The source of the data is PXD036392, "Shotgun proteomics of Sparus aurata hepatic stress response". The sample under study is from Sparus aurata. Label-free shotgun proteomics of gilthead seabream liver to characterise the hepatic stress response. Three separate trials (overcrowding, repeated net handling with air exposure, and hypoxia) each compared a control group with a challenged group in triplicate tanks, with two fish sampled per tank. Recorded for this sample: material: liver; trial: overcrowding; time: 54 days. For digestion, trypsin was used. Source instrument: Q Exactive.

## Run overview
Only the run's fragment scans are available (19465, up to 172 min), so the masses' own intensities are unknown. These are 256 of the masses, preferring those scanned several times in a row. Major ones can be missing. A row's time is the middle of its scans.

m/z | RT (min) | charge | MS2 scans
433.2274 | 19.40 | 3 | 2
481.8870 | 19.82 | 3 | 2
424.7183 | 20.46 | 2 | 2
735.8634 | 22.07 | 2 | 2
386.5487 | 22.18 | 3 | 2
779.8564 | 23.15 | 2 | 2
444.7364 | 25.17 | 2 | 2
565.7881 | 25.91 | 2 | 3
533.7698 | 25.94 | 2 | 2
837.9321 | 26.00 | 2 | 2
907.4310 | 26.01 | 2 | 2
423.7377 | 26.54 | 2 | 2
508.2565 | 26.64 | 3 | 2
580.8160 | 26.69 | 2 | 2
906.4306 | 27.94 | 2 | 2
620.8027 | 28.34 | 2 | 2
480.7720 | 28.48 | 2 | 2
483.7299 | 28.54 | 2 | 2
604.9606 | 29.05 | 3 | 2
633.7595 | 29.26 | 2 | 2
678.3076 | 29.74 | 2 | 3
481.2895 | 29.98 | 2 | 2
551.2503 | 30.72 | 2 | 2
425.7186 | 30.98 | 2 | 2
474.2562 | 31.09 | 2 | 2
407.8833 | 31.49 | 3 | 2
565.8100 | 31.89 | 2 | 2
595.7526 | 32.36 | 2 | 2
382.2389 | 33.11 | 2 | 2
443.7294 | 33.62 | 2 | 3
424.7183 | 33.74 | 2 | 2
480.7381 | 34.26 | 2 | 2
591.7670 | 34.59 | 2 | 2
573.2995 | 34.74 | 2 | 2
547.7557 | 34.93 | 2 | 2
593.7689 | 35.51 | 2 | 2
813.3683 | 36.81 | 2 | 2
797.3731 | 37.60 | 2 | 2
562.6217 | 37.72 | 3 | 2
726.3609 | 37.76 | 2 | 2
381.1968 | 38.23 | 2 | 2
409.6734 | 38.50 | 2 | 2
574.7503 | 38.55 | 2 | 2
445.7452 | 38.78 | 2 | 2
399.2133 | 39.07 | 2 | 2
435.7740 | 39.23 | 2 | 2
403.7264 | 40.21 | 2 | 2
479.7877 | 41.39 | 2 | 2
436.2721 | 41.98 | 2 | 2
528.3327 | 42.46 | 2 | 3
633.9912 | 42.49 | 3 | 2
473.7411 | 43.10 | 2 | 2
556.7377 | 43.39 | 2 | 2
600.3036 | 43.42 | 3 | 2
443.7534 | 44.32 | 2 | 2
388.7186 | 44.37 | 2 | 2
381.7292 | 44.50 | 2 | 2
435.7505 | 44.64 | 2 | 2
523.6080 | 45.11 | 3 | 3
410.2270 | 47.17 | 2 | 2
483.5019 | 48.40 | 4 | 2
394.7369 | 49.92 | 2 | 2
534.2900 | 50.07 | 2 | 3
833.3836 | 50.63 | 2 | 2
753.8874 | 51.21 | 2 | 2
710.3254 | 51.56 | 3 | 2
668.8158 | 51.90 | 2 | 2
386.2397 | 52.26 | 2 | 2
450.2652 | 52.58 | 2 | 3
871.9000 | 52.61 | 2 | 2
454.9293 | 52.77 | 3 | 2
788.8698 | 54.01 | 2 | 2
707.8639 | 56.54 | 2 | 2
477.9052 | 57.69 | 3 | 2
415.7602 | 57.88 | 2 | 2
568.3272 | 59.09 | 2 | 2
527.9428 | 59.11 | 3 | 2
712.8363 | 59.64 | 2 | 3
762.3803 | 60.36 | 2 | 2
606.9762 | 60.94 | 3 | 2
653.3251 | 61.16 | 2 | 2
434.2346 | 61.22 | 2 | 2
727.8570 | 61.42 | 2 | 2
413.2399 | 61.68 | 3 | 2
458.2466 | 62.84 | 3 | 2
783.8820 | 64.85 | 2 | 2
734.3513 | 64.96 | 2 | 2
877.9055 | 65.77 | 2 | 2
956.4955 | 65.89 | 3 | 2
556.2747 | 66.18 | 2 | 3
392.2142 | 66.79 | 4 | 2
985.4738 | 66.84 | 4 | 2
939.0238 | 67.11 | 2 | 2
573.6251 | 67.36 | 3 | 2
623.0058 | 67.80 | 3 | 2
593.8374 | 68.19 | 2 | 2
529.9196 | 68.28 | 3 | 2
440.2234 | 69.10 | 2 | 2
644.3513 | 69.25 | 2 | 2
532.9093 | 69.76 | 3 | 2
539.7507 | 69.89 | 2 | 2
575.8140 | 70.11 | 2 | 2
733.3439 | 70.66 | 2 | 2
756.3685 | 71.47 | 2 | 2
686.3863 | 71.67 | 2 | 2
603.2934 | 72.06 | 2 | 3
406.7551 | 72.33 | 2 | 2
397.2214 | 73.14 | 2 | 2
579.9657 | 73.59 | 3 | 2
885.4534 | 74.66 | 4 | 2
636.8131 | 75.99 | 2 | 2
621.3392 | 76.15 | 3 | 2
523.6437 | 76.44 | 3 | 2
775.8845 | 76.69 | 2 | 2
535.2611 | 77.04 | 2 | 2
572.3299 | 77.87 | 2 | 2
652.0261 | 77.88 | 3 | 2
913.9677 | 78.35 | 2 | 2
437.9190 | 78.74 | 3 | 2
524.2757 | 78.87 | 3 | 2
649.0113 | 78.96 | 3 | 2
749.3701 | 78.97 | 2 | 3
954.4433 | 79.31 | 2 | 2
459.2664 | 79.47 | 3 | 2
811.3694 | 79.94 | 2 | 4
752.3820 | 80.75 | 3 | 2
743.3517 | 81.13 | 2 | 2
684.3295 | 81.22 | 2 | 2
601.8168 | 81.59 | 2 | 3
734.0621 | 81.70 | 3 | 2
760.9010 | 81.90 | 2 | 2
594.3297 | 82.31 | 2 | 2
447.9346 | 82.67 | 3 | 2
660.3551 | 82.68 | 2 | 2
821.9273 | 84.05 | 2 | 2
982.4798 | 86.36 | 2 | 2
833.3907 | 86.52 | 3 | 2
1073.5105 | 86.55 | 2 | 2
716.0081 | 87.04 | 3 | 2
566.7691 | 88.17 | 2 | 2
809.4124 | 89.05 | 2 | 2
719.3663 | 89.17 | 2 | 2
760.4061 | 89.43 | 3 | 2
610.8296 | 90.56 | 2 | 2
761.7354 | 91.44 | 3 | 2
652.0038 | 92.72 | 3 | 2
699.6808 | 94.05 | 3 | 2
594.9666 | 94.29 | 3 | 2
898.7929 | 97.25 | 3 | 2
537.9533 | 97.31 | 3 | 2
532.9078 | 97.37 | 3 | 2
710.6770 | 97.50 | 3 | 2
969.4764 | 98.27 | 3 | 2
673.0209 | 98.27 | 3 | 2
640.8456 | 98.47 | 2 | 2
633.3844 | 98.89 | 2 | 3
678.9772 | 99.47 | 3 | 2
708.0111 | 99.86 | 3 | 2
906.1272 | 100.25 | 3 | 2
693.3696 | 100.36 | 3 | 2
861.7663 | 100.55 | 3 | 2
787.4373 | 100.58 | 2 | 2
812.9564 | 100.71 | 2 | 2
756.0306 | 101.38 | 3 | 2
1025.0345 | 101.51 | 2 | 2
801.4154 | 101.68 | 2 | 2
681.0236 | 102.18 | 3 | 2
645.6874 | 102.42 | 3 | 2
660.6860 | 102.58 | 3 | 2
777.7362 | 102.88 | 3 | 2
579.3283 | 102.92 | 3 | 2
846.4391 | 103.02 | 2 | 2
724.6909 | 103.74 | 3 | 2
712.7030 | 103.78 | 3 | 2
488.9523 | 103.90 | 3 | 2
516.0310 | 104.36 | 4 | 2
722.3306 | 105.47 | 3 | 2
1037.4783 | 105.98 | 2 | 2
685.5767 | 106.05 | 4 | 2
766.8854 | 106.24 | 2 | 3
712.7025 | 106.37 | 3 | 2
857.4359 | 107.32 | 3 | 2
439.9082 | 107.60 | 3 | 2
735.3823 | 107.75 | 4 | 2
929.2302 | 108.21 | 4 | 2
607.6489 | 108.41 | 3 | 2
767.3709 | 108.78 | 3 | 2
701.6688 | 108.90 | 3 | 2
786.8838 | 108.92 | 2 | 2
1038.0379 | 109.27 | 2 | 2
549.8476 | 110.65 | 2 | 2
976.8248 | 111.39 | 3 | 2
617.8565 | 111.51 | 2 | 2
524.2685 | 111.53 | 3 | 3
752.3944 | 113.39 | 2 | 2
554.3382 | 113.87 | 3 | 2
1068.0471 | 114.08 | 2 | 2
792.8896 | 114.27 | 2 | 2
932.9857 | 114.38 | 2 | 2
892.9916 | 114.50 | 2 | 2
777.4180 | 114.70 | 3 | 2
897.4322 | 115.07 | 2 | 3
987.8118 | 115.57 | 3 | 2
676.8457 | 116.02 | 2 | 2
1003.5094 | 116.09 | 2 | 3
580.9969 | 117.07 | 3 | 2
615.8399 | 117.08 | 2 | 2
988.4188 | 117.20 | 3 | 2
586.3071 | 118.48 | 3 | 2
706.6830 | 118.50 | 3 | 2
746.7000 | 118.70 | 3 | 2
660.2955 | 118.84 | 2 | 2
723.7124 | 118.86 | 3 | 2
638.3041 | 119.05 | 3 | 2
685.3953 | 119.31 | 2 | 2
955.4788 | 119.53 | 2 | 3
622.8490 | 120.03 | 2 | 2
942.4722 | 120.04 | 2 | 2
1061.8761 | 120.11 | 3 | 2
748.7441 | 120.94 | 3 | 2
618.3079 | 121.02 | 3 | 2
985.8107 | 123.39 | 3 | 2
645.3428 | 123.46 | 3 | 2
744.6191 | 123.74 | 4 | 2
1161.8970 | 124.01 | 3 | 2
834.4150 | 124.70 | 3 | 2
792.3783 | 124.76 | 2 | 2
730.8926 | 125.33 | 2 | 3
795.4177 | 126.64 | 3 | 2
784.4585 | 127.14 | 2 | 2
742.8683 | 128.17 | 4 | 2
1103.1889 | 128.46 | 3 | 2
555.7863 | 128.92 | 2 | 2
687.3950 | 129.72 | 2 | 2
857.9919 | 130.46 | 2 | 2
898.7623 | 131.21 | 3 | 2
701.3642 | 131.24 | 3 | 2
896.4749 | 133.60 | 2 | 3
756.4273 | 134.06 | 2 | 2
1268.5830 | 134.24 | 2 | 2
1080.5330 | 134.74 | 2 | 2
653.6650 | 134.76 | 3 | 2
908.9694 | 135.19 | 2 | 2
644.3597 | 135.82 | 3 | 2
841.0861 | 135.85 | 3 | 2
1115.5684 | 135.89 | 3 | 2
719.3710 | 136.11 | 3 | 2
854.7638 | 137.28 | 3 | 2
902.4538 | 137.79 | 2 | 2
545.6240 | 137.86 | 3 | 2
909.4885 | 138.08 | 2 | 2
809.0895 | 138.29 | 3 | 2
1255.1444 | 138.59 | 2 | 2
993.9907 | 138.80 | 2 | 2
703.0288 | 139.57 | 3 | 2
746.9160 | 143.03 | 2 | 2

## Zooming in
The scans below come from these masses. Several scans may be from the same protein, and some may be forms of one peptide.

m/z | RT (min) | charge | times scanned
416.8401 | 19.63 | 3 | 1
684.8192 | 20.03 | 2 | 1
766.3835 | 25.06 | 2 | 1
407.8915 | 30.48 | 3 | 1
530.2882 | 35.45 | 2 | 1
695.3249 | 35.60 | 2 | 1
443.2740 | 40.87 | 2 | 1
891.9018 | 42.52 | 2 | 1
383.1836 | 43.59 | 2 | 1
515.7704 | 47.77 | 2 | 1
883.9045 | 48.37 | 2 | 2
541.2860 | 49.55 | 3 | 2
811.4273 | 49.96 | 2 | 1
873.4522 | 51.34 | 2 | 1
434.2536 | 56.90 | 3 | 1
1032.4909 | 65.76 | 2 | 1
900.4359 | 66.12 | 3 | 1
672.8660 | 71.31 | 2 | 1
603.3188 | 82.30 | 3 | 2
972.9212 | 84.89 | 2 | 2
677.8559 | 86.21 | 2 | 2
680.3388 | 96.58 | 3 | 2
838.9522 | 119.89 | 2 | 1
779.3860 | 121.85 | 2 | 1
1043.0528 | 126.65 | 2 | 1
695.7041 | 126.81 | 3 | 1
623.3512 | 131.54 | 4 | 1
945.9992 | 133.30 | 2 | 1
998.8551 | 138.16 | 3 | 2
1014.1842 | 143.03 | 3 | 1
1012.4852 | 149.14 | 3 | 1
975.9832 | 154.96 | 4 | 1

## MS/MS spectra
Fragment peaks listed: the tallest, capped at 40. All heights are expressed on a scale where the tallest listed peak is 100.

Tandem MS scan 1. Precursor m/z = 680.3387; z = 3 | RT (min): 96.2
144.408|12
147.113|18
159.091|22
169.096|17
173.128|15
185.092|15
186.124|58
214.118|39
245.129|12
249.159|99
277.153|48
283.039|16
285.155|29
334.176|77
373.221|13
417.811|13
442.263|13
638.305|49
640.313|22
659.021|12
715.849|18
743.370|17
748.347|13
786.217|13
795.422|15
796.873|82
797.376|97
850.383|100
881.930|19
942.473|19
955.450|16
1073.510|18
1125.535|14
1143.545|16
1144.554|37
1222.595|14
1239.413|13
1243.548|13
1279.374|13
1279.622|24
Proposed sequence: YLGLPSEGPFKPDHYRY (almost certain, 99%)
Protein: adenosylhomocysteinase (AHCY, A0A671UQ44)
Ion assignments:
y(6)	850.383
a(2)	249.159
y(13)²⁺+i	797.376
y(13)²⁺	796.873
b(3)	334.176
y(4)	638.305
b(2)	277.153
y(10)	1279.622
y(10)²⁺	640.313
y(15)²⁺	881.930
internal-PS	185.092
y(8)	1125.535
y(9)	1222.595
internal-PFK	373.221
y(12)²⁺	748.347
internal-PF	245.129

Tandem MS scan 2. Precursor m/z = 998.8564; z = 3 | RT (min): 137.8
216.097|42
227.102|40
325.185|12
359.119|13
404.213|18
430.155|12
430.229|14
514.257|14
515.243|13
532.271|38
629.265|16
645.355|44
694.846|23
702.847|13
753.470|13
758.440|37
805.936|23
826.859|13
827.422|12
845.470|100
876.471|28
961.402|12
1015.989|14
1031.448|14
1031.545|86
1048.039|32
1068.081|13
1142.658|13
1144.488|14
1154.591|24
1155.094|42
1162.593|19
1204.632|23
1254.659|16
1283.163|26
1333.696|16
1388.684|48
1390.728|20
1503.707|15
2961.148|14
Proposed sequence: SQLTGTVNVEVDAAPQQDLNRVLEEIR (highly likely, 90%)
Protein: Keratin 15 (krt94, A0A671TYG4) (or a close relative)
Ion assignments:
y(20)²⁺+i	1155.094
b(2)	216.097
y(6)	758.440
y(18)²⁺	1048.039
y(15)²⁺	876.471
y(23)²⁺	1283.163
y(20)²⁺	1154.591
y(24)²⁺	1333.696
y(22)²⁺	1254.659
b(4)	430.229

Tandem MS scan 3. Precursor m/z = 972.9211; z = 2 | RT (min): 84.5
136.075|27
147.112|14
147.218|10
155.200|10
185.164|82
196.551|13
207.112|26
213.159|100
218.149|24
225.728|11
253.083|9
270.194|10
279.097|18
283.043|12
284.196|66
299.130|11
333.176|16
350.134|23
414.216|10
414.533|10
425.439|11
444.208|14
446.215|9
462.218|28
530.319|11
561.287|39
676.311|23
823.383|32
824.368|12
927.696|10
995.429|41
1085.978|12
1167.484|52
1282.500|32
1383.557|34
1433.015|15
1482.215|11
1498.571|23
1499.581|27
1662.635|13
Proposed sequence: LVAYDTDGDGDFDVEDAK (almost certain, 99%)
Protein: Aspartyl beta-hydroxylase/Triadin domain-containing protein (A0A671XW91)
Ion assignments:
b(2)	213.159
a(2)	185.164
b(3)	284.196
y(11)	1167.484
y(9)	995.429
y(5)	561.287
y(13)	1383.557
y(7)	823.383
y(12)	1282.500
y(4)	462.218
y(14)+i	1499.581
imm. Y	136.075
y(2)	218.149
y(6)	676.311
y(14)	1498.571
internal-AYD	350.134
internal-YD	279.097
y(3)	333.176
y(1)	147.112
y(4)-H2O	444.208

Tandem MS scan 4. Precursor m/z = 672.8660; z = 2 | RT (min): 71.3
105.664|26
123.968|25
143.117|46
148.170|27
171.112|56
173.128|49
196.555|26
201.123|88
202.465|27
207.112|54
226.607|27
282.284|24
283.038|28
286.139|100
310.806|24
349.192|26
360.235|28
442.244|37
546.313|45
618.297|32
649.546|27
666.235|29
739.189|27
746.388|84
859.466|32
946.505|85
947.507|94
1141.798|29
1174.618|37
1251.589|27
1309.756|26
Proposed sequence: VADISLAEWGRK (almost certain, 99%)
Protein: adenosylhomocysteinase (AHCY, A0A671UQ44)
Ion assignments:
b(3)	286.139
y(8)+i	947.507
y(8)	946.505
y(6)	746.388
b(2)	171.112
a(2)	143.117
y(4)	546.313
y(10)	1174.618
y(3)	360.235

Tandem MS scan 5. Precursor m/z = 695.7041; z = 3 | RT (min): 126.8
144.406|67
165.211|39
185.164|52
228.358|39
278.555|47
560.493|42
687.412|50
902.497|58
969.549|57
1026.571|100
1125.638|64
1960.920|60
Proposed sequence: FADEADVVIVGGGPAGLSAAIR (about even, 60%)
Protein: Electron transfer flavoprotein-ubiquinone oxidoreductase (ETFDH, A0A671VQ53), if the peptide is right
Ion assignments:
y(12)	1026.571
y(13)	1125.638
y(11)	969.549
y(7)	687.412

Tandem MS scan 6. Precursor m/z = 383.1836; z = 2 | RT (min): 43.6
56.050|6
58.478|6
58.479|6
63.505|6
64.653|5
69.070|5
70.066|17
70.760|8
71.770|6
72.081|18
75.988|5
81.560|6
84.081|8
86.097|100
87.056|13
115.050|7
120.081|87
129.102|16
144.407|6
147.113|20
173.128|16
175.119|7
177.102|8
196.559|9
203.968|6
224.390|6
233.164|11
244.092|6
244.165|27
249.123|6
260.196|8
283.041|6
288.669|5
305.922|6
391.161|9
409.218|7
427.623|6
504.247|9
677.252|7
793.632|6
Proposed sequence: GGFEMPK (almost certain, 98%)
Protein: AHNAK nucleoprotein (AHNAK, A0A671VWS5)
Ion assignments:
imm. F	120.081
y(2)	244.165
y(1)	147.113
imm. P	70.066
y(1)-H2O	129.102
a(2)	87.056
y(4)	504.247
b(4)	391.161
imm. K-NH3	84.081
b(2)	115.050

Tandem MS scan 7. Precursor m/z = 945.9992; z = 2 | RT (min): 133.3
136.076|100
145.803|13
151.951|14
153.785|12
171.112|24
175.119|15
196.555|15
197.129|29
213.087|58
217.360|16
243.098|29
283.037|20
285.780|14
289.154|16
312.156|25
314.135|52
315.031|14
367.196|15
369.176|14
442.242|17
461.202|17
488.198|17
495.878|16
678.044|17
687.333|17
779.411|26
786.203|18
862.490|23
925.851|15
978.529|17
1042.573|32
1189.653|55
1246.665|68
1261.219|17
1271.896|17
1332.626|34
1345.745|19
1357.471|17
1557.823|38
Proposed sequence: VAYPDVGPVMLLSESSVK (highly likely, 90%)
Protein: Mitochondrial amidoxime reducing component 1 (marc1, A0A671WUN7)
Ion assignments:
imm. Y	136.076
y(12)	1246.665
y(11)	1189.653
y(15)	1557.823
y(15)²⁺	779.411
internal-PDV	312.156
b(2)	171.112
y(8)	862.490
y(13)	1345.745
internal-PDVG	369.176

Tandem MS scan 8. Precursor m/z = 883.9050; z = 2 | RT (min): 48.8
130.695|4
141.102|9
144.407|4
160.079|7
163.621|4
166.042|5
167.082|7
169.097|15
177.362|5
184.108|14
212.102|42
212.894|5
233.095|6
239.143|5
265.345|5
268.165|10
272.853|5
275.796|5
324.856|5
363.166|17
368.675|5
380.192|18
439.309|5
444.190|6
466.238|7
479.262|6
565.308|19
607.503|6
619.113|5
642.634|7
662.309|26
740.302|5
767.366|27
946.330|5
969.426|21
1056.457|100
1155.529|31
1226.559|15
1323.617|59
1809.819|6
Proposed sequence: MTPNPAVSSDSDVQYR (almost certain, 99%)
Protein: Trifunctional enzyme subunit alpha, mitochondrial (HADHA, A0A671Z208)
Ion assignments:
y(9)	1056.457
y(12)	1323.617
internal-PN	212.102
y(10)	1155.529
y(6)	767.366
y(12)²⁺	662.309
y(8)	969.426
y(4)	565.308
internal-PNPA	380.192
internal-PA	169.097
y(11)	1226.559
internal-PN-CO	184.108
internal-PAV	268.165
internal-PA-CO	141.102
y(3)	466.238
b(2)	233.095
b(4)	444.190
internal-PNPAV	479.262

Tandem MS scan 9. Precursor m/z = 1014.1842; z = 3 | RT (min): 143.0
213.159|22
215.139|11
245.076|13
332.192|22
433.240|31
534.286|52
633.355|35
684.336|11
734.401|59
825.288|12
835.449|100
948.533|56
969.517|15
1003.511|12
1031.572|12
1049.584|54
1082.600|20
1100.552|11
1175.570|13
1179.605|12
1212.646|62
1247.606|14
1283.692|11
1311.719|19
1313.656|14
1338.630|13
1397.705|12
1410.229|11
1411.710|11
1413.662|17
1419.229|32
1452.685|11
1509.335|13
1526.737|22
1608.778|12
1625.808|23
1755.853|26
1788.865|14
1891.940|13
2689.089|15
Proposed sequence: not identified

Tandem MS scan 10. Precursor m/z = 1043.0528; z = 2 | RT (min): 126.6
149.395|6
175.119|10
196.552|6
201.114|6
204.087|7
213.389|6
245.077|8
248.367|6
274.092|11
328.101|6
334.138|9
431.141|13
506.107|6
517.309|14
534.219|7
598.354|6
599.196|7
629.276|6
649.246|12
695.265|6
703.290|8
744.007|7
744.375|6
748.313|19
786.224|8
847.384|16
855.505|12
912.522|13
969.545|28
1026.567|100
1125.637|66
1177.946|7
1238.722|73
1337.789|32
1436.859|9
Proposed sequence: FADEADVVIVGGGPAGLSAAIR (almost certain, 99%)
Protein: Electron transfer flavoprotein-ubiquinone oxidoreductase (ETFDH, A0A671VQ53)
Ion assignments:
y(12)	1026.567
y(14)	1238.722
y(13)	1125.637
y(15)	1337.789
y(11)	969.545
b(7)	748.313
b(8)	847.384
y(5)	517.309
internal-DEAD	431.141
y(10)	912.522
b(6)	649.246
y(9)	855.505
y(1)	175.119
b(3)	334.138
y(16)	1436.859
internal-DE	245.077
b(5)	534.219

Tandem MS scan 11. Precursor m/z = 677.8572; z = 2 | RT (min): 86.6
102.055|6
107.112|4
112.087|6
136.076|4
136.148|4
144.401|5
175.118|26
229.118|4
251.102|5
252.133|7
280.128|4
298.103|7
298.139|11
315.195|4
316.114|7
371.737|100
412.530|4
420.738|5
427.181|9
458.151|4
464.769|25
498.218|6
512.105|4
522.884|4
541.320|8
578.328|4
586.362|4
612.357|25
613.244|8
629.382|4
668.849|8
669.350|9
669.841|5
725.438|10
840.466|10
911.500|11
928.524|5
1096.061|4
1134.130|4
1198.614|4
Proposed sequence: [Gln->pyro-Glu]-QSVEADIANLRR (almost certain, 99%)
Protein: Keratin 15 (krt94, A0A671TYG4) (or a close relative)
Ion assignments:
y(6)²⁺	371.737
y(1)	175.118
y(5)-NH3	612.357
y(8)²⁺	464.769
y(8)-NH3	911.500
b(3)	298.139
y(7)-NH3	840.466
y(6)-NH3	725.438
b(4)	427.181
parent-H2O²⁺+i	669.350
b(6)	613.244
parent-H2O²⁺	668.849
y(4)-NH3	541.320
internal-EAD-H2O	298.103
internal-EAD	316.114
imm. R-NH3	112.087
b(5)	498.218
imm. E	102.055
y(7)-NH3²⁺	420.738
y(8)	928.524
y(5)	629.382
b(3)-H2O	280.128
internal-VE	229.118

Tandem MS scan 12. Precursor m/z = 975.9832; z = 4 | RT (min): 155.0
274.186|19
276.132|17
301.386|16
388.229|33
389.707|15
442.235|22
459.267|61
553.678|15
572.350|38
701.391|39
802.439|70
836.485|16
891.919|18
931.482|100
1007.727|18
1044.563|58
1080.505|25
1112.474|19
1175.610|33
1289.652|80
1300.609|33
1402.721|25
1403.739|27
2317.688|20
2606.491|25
Proposed sequence: GALENTLADTEGRYSAMLAGFQTTINMLETELANVR (highly likely, 90%)
Protein: Keratin 15 (krt94, A0A671TYG4) (or a close relative)
Ion assignments:
y(8)	931.482
y(11)	1289.652
y(7)	802.439
y(4)	459.267
y(9)	1044.563
y(6)	701.391
y(5)	572.350
y(10)	1175.610
y(3)	388.229
y(12)	1402.721
y(4)-NH3	442.235
y(2)	274.186
internal-FQ	276.132

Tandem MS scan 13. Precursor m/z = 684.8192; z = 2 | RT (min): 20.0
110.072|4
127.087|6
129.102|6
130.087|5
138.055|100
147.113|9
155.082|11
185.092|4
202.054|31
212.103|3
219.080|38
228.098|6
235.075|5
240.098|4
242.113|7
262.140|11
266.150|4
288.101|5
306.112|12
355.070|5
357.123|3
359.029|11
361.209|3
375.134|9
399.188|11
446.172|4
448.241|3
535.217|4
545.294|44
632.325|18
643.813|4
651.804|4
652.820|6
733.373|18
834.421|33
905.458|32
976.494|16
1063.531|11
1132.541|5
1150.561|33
Proposed sequence: AM[Oxidation]SSAATTSPSVDK (almost certain, 99%)
Protein: Serine/threonine protein phosphatase 2A regulatory subunit (PPP2R5E, A0A671WVX3)
Ion assignments:
y(5)	545.294
b(2)	219.080
y(12)	1150.561
y(8)	834.421
y(9)	905.458
y(7)	733.373
y(6)	632.325
y(10)	976.494
b(3)	306.112
y(11)	1063.531
internal-PSVD	399.188
b(2)-CH4SO	155.082
y(2)	262.140
b(4)-H2O	375.134
y(1)	147.113
b(3)-CH4SO	242.113
y(1)-H2O	129.102
parent-CH4SO²⁺	652.820
y(12)-H2O	1132.541
b(3)-H2O	288.101
y(1)-NH3	130.087
internal-M[Oxidation]S	235.075
b(6)	535.217
internal-SP	185.092
b(5)-H2O	446.172
y(3)	361.209
y(4)	448.241

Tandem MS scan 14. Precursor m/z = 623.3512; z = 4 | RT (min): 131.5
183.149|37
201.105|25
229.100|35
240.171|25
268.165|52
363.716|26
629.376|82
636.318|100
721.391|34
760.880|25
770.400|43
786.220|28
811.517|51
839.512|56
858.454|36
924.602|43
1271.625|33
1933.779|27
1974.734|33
Proposed sequence: YRIPVPILPGLPMANHGNYIVR (highly likely, 90%)
Protein: Electron transfer flavoprotein-ubiquinone oxidoreductase (ETFDH, A0A671VQ53)
Ion assignments:
y(11)²⁺	636.318
b(5)	629.376
b(7)	839.512
internal-LPG	268.165
a(7)	811.517
y(7)	858.454
internal-PM	229.100
y(6)	721.391
y(11)	1271.625
b(6)²⁺	363.716
internal-PM-CO	201.105

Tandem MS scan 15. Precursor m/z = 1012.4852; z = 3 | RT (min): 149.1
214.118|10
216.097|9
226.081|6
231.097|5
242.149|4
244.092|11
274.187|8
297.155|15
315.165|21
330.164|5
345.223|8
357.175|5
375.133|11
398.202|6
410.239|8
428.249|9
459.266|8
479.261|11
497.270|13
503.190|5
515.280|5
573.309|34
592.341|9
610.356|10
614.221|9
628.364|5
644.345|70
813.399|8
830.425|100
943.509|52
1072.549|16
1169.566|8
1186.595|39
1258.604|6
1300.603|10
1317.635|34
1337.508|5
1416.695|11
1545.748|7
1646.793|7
Proposed sequence: VNTLSIQMQNEMTEVMNELWANNAVR (almost certain, 99%)
Protein: Trifunctional enzyme subunit alpha, mitochondrial (HADHA, A0A671Z208)
Ion assignments:
y(7)	830.425
y(6)	644.345
y(8)	943.509
y(10)	1186.595
y(11)	1317.635
y(5)	573.309
b(3)	315.165
y(9)	1072.549
b(3)-H2O	297.155
b(5)-H2O	497.270
internal-NE	244.092
y(12)	1416.695
internal-NEM	375.133
b(6)-H2O	610.356
y(11)-NH3	1300.603
b(2)	214.118
internal-NT	216.097
b(4)	428.249
y(2)	274.187
y(3)	345.223
b(4)-H2O	410.239
y(7)-NH3	813.399
y(4)	459.266
y(10)-NH3	1169.566
y(14)	1646.793
y(13)	1545.748
internal-NE-H2O	226.081
b(11)	1258.604
b(6)	628.364
b(5)	515.280
internal-TEV	330.164
internal-NEL	357.175
internal-MQNE	503.190
internal-TE	231.097
internal-IQ	242.149

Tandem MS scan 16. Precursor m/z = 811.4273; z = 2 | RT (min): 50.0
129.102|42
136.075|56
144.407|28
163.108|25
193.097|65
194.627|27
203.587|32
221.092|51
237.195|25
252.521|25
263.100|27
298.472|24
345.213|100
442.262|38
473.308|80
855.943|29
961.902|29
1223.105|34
Proposed sequence: GYGSSEDIQVLKPTK (about even, 60%)
Protein: chymotrypsin (Q4QY74), if the peptide is right
Ion assignments:
y(3)	345.213
y(4)	473.308
a(2)	193.097
imm. Y	136.075
b(2)	221.092
y(1)-H2O	129.102

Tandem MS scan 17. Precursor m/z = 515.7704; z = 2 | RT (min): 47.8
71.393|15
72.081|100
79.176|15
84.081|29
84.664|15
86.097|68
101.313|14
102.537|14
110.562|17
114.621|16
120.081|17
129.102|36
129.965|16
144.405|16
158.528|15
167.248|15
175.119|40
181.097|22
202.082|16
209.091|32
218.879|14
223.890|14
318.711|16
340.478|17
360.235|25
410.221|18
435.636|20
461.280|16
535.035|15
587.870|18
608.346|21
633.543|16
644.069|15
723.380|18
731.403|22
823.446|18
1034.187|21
Proposed sequence: [Gln->pyro-Glu]-QPVDFTGKR (almost certain, 99%)
Protein: Protein disulfide-isomerase (LOC115582785, A0A671XF93)
Ion assignments:
imm. V	72.081
y(1)	175.119
b(2)	209.091
imm. K-NH3	84.081
y(3)	360.235
a(2)	181.097
y(5)	608.346
y(6)	723.380
imm. F	120.081
y(4)	461.280

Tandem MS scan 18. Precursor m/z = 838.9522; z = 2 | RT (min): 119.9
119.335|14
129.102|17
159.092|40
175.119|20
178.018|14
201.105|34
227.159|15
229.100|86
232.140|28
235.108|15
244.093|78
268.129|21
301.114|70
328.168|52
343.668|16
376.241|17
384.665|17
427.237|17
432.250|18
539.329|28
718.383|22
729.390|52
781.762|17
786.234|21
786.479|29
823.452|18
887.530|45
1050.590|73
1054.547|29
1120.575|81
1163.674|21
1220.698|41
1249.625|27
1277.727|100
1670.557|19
Proposed sequence: NEGVGGIYTGLSAGLLR (almost certain, 99%)
Protein: Mitochondrial 2-oxoglutarate/malate carrier protein (SLC25A11, A0A671WW28)
Ion assignments:
y(13)	1277.727
b(2)	244.093
y(10)	1050.590
b(3)	301.114
y(9)	887.530
y(12)	1220.698
y(8)	786.479
y(11)	1163.674
y(1)	175.119

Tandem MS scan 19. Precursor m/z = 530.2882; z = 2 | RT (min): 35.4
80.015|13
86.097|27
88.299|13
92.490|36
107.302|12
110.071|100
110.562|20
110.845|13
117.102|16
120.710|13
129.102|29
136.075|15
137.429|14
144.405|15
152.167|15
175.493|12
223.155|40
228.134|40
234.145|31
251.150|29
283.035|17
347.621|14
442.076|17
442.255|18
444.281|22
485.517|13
Proposed sequence: HIMAYPISK (highly likely, 90%)
Protein: Hydroxy-delta-5-steroid dehydrogenase, 3 beta- and steroid delta-isomerase (HSD3B7, A0A671Y9V7)
Ion assignments:
imm. H	110.071
a(2)	223.155
y(2)	234.145
b(2)	251.150
y(1)-H2O	129.102
imm. L/I	86.097
y(4)	444.281
imm. Y	136.075

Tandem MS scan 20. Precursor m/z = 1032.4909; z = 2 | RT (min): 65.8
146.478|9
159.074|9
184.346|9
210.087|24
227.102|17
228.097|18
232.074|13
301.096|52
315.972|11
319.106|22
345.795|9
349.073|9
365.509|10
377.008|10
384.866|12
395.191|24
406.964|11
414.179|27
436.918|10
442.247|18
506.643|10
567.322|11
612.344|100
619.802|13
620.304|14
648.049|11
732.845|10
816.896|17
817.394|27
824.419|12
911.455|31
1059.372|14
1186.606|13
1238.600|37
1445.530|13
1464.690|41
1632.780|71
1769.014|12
Proposed sequence: AC[Carbamidomethyl]SIPAPEPTESPDPSVGPR (highly likely, 90%)
Protein: WD repeat-containing protein 44 (WDR44, A0A671YKR7)
Ion assignments:
y(6)	612.344
y(16)	1632.780
b(3)-H2O	301.096
y(14)	1464.690
y(12)	1238.600
y(9)	911.455
b(4)-H2O	414.179
y(16)²⁺+i	817.394
internal-PAPE	395.191
b(3)	319.106
internal-PE	227.102
y(16)²⁺	816.896
y(12)²⁺+i	620.304
y(12)²⁺	619.802
b(2)	232.074
y(8)	824.419
y(14)²⁺	732.845

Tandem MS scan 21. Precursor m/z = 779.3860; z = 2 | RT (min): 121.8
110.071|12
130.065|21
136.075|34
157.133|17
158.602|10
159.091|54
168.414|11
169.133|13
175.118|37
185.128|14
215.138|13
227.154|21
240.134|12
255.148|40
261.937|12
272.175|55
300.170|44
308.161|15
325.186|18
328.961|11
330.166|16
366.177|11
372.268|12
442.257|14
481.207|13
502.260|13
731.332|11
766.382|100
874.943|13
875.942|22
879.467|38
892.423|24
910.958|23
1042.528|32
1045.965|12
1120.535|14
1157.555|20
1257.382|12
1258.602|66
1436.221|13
Proposed sequence: WLTDYLGTGQTFR (almost certain, 99%)
Protein: Mitochondrial amidoxime reducing component 1 (marc1, A0A671WUN7)
Ion assignments:
y(7)	766.382
y(11)	1258.602
a(2)	272.175
imm. W	159.091
b(2)	300.170
y(8)	879.467
y(1)	175.118
imm. Y	136.075
y(9)	1042.528
y(10)	1157.555
internal-LTD	330.166
internal-LT	215.138

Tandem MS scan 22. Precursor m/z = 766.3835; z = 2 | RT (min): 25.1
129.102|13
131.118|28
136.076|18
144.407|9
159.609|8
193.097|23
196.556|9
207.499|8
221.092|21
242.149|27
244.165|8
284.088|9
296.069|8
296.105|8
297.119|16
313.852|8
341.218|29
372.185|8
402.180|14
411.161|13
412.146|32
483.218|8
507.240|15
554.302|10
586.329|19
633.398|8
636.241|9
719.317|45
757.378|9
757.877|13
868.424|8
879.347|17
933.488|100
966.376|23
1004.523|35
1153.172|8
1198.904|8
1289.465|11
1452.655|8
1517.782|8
Proposed sequence: QGQDVAPAPNPGPQR (about even, 60%)
Protein: Microtubule-associated protein RP/EB family member 1 (MAPRE3, A0A671Z3K3), if the peptide is right
Ion assignments:
y(9)	933.488
y(10)	1004.523
b(4)-NH3	412.146
b(3)-NH3	297.119
b(4)-H2O	411.161
parent-NH3²⁺	757.877
y(5)	554.302
parent-H2O²⁺	757.378

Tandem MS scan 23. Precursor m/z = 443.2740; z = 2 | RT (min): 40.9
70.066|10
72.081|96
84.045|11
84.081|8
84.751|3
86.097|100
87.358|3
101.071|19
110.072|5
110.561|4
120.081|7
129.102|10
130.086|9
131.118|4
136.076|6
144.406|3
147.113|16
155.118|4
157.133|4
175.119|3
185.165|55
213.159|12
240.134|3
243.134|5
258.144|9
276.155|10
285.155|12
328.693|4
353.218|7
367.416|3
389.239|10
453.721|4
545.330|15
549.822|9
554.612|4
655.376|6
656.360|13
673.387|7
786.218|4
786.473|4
Proposed sequence: VLQGVLEK (almost certain, 99%)
Protein: Fibrinogen beta chain (fgb, A0A671UJ46)
Ion assignments:
imm. L/I	86.097
imm. V	72.081
a(2)	185.165
imm. Q	101.071
y(1)	147.113
y(5)	545.330
y(6)-NH3	656.360
b(2)	213.159
internal-QGV	285.155
imm. E-H2O	84.045
y(3)	389.239
y(1)-H2O	129.102
y(2)	276.155
y(1)-NH3	130.086
y(2)-H2O	258.144
imm. K-NH3	84.081
y(6)	673.387
y(6)-H2O	655.376
internal-LE	243.134
y(7)	786.473

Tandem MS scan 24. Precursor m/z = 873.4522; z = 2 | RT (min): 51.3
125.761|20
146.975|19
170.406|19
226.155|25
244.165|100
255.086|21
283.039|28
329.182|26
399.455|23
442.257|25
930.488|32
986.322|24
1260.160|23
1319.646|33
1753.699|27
Proposed sequence: LSQVSDSVSGQTVVDPK (about even, 60%)
Protein: Pre-mRNA-processing factor 6 (PRPF6, A0A671WGW6), if the peptide is right
Ion assignments:
y(2)	244.165
y(9)	930.488
b(3)	329.182
y(2)-H2O	226.155

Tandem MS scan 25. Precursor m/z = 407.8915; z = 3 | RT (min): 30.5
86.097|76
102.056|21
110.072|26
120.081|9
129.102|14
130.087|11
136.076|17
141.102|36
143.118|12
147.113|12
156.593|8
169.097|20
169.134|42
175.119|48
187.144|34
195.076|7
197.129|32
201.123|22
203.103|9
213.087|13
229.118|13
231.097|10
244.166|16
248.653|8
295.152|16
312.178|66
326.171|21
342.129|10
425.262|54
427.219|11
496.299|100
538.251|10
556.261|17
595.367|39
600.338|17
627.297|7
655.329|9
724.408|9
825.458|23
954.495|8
Proposed sequence: APVETEVAIHR (almost certain, 99%)
Protein: Small ribosomal subunit protein uS10 (RPS20, A0A671TXT6)
Ion assignments:
y(4)	496.299
imm. L/I	86.097
y(2)	312.178
y(3)	425.262
y(1)	175.119
internal-PV-CO	169.134
y(5)	595.367
a(2)	141.102
internal-PV	197.129
imm. H	110.072
y(7)	825.458
internal-VE-CO	201.123
internal-PVE	326.171
imm. E	102.056
b(2)	169.097
internal-PVETE	556.261
y(2)-NH3	295.152
internal-VE	229.118
internal-ET-H2O	213.087
internal-PVET	427.219
internal-ET	231.097
internal-ET-CO	203.103
y(6)	724.408
internal-PVETEV	655.329
y(4)²⁺	248.653
y(2)²⁺	156.593
y(8)	954.495
b(6)	627.297

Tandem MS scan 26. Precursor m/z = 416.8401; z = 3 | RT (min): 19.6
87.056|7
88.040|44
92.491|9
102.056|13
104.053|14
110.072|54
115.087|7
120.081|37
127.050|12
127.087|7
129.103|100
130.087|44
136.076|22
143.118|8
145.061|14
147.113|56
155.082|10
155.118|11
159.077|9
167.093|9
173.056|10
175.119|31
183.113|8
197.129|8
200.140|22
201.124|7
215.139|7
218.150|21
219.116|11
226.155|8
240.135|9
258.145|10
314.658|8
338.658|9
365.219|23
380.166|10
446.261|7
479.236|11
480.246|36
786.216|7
Proposed sequence: unknown

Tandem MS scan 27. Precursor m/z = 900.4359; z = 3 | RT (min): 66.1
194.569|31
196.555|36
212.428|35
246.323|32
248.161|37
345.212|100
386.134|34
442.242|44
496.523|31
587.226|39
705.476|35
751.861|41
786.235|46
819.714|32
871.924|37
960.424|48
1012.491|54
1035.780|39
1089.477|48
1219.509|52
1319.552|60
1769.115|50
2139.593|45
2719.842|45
Proposed sequence: TAINKEEPELAIATEENQDEEPTK (highly likely, 90%)
Protein: Transcription elongation regulator 1 (TCERG1, A0A671VSI0)
Ion assignments:
y(3)	345.212
y(11)	1319.552
b(9)	1012.491
y(8)	960.424
y(2)	248.161

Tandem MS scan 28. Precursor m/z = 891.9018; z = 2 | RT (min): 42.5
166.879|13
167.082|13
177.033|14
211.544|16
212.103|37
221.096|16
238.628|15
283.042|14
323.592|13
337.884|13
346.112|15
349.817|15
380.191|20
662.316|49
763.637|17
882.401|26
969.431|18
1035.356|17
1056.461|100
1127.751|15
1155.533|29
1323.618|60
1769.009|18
Against scan 8, this peptide measures about 15.99 Da heavier. Shared peaks include scan 8's y(8), y(9), y(10), y(12) and y(12)²⁺.
Proposed sequence: M[Oxidation]TPNPAVSSDSDVQYR (highly likely, 90%)
Protein: Trifunctional enzyme subunit alpha, mitochondrial (HADHA, A0A671Z208)
Ion assignments:
y(9)	1056.461
y(12)	1323.618
y(12)²⁺	662.316
internal-PN	212.103
y(10)	1155.533
y(7)	882.401
y(8)	969.431
a(2)	221.096

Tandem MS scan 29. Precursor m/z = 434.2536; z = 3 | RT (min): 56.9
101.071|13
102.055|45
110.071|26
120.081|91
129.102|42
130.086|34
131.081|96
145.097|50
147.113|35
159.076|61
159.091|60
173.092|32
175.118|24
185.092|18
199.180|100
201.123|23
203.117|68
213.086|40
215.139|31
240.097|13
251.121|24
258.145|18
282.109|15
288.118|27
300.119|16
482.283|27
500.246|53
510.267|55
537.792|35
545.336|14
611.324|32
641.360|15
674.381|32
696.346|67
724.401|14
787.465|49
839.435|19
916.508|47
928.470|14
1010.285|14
Proposed sequence: LISAEIERIEK (almost certain, 99%)
Protein: KH domain-containing, RNA-binding, signal transduction-associated protein 1 (KHDRBS1, A0A671XDZ3)
Ion assignments:
a(2)	199.180
y(6)	787.465
y(7)	916.508
imm. E	102.055
y(1)-H2O	129.102
y(9)²⁺	537.792
y(1)	147.113
y(1)-NH3	130.086
y(5)	674.381
internal-SAE	288.118
y(2)-H2O	258.145
y(4)	545.336

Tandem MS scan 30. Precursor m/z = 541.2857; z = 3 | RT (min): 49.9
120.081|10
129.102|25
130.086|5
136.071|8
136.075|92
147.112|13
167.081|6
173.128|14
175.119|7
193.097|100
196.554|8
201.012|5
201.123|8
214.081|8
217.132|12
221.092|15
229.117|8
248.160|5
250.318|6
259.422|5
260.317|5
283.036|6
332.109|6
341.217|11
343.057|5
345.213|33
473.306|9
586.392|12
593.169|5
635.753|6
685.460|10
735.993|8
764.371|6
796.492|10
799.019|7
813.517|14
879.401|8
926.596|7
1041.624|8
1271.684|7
Proposed sequence: GYGSSEDIQVLKPTK (almost certain, 99%)
Protein: chymotrypsin (Q4QY74)
Ion assignments:
a(2)	193.097
imm. Y	136.075
y(3)	345.213
y(1)-H2O	129.102
b(2)	221.092
y(7)	813.517
y(1)	147.112
y(5)	586.392
internal-IQV	341.217
y(7)-NH3	796.492
y(6)	685.460
y(4)	473.306
internal-DI-CO	201.123
internal-DI	229.117
y(9)	1041.624
y(8)	926.596
internal-SED	332.109
y(2)	248.160
y(1)-NH3	130.086

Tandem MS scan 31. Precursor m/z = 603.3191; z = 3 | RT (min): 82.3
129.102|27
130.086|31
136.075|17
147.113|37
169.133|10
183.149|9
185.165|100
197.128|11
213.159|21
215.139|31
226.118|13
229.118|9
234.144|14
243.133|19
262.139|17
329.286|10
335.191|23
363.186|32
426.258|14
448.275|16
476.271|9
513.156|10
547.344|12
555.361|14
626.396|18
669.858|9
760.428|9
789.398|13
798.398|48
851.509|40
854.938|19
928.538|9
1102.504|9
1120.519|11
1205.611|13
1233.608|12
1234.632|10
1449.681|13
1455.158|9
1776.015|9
Proposed sequence: VLEEIRAQYETITDK (highly likely, 90%)
Protein: Keratin 15 (krt94, A0A671TYG4) (or a close relative)
Ion assignments:
a(2)	185.165
y(13)²⁺	798.398
y(1)	147.113
y(3)	363.186
y(1)-NH3	130.086
internal-TI	215.139
y(1)-H2O	129.102
b(2)	213.159
y(14)²⁺	854.938
internal-LE	243.133
y(2)	262.139
imm. Y	136.075
y(13)-H2O²⁺	789.398
internal-TI-H2O	197.128
y(4)	476.271

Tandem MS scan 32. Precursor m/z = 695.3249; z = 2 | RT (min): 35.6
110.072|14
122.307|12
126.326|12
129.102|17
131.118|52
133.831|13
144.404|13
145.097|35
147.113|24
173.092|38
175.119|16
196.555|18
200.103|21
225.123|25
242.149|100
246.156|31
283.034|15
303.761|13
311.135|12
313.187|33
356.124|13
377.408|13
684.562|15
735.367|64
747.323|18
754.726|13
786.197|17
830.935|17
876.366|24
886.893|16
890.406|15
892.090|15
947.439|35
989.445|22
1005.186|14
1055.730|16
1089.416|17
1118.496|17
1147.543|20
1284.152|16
Proposed sequence: TAVELEEQEDAR (highly likely, 90%)
Protein: Pre-mRNA-processing factor 6 (PRPF6, A0A671WGW6)
Ion assignments:
b(2)	173.092
a(2)	145.097
y(2)	246.156
y(7)	876.366
y(8)	989.445
y(6)	747.323
y(9)	1118.496
y(1)	175.119

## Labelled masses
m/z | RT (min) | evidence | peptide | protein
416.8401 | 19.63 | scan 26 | not assigned | -
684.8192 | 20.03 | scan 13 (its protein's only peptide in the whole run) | AM[Oxidation]SSAATTSPSVDK | PPP2R5E (rests on one peptide)
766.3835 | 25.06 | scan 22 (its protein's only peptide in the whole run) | QGQDVAPAPNPGPQR (uncertain) | MAPRE3, if the peptide is right (rests on one peptide)
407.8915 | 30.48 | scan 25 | APVETEVAIHR | RPS20
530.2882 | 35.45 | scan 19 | HIMAYPISK | HSD3B7
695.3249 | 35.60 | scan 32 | TAVELEEQEDAR | PRPF6
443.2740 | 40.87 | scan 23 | VLQGVLEK | fgb
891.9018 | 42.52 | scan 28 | M[Oxidation]TPNPAVSSDSDVQYR | HADHA
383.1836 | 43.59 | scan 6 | GGFEMPK | AHNAK
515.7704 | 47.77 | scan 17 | [Gln->pyro-Glu]-QPVDFTGKR | Protein disulfide-isomerase (A0A671XF93)
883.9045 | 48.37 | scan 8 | MTPNPAVSSDSDVQYR | HADHA
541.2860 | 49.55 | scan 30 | GYGSSEDIQVLKPTK | chymotrypsin (Q4QY74)
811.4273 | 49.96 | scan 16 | GYGSSEDIQVLKPTK (uncertain) | chymotrypsin (Q4QY74), if the peptide is right
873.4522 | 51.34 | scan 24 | LSQVSDSVSGQTVVDPK (uncertain) | PRPF6, if the peptide is right
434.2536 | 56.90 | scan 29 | LISAEIERIEK | KHDRBS1
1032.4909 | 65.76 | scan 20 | AC[Carbamidomethyl]SIPAPEPTESPDPSVGPR | WDR44
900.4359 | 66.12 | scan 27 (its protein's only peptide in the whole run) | TAINKEEPELAIATEENQDEEPTK | TCERG1 (rests on one peptide)
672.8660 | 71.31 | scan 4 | VADISLAEWGRK | AHCY
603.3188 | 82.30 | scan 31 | VLEEIRAQYETITDK | krt94 (or a close relative)
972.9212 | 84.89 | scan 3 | LVAYDTDGDGDFDVEDAK | Aspartyl beta-hydroxylase/Triadin domain-containing protein (A0A671XW91)
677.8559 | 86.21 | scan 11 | [Gln->pyro-Glu]-QSVEADIANLRR | krt94 (or a close relative)
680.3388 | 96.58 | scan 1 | YLGLPSEGPFKPDHYRY | AHCY
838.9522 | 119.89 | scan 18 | NEGVGGIYTGLSAGLLR | SLC25A11
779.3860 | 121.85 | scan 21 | WLTDYLGTGQTFR | marc1
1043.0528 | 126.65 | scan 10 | FADEADVVIVGGGPAGLSAAIR | ETFDH
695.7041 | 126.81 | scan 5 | FADEADVVIVGGGPAGLSAAIR (uncertain) | ETFDH, if the peptide is right
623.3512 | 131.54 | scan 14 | YRIPVPILPGLPMANHGNYIVR | ETFDH
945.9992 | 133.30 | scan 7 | VAYPDVGPVMLLSESSVK | marc1
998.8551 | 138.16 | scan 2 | SQLTGTVNVEVDAAPQQDLNRVLEEIR | krt94 (or a close relative)
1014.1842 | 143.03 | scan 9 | not assigned | -
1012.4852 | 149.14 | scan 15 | VNTLSIQMQNEMTEVMNELWANNAVR | HADHA
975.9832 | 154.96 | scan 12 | GALENTLADTEGRYSAMLAGFQTTINMLETELANVR | krt94 (or a close relative)

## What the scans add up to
- Scans 1 and 4: 2 peptides of adenosylhomocysteinase (AHCY, A0A671UQ44). These scans cover residues 9-20 and 417-433 of its 433 residues.
- Scans 2, 11, 12 and 31: 4 peptides of Keratin 15 (krt94, A0A671TYG4). These scans cover residues 183-194, 233-268 and 324-359 of its 416 residues.
- Scans 7 and 21: 2 peptides of Mitochondrial amidoxime reducing component 1 (marc1, A0A671WUN7). These scans cover residues 159-171 and 197-214 of its 329 residues.
- Scans 8, 15 and 28: 2 peptides of Trifunctional enzyme subunit alpha, mitochondrial (HADHA, A0A671Z208). These scans cover residues 61-86 and 661-676 of its 763 residues.
- Scans 10 and 14: 2 peptides of Electron transfer flavoprotein-ubiquinone oxidoreductase (ETFDH, A0A671VQ53). These scans cover residues 77-98 and 166-187 of its 629 residues. Scan 5 may belong here too.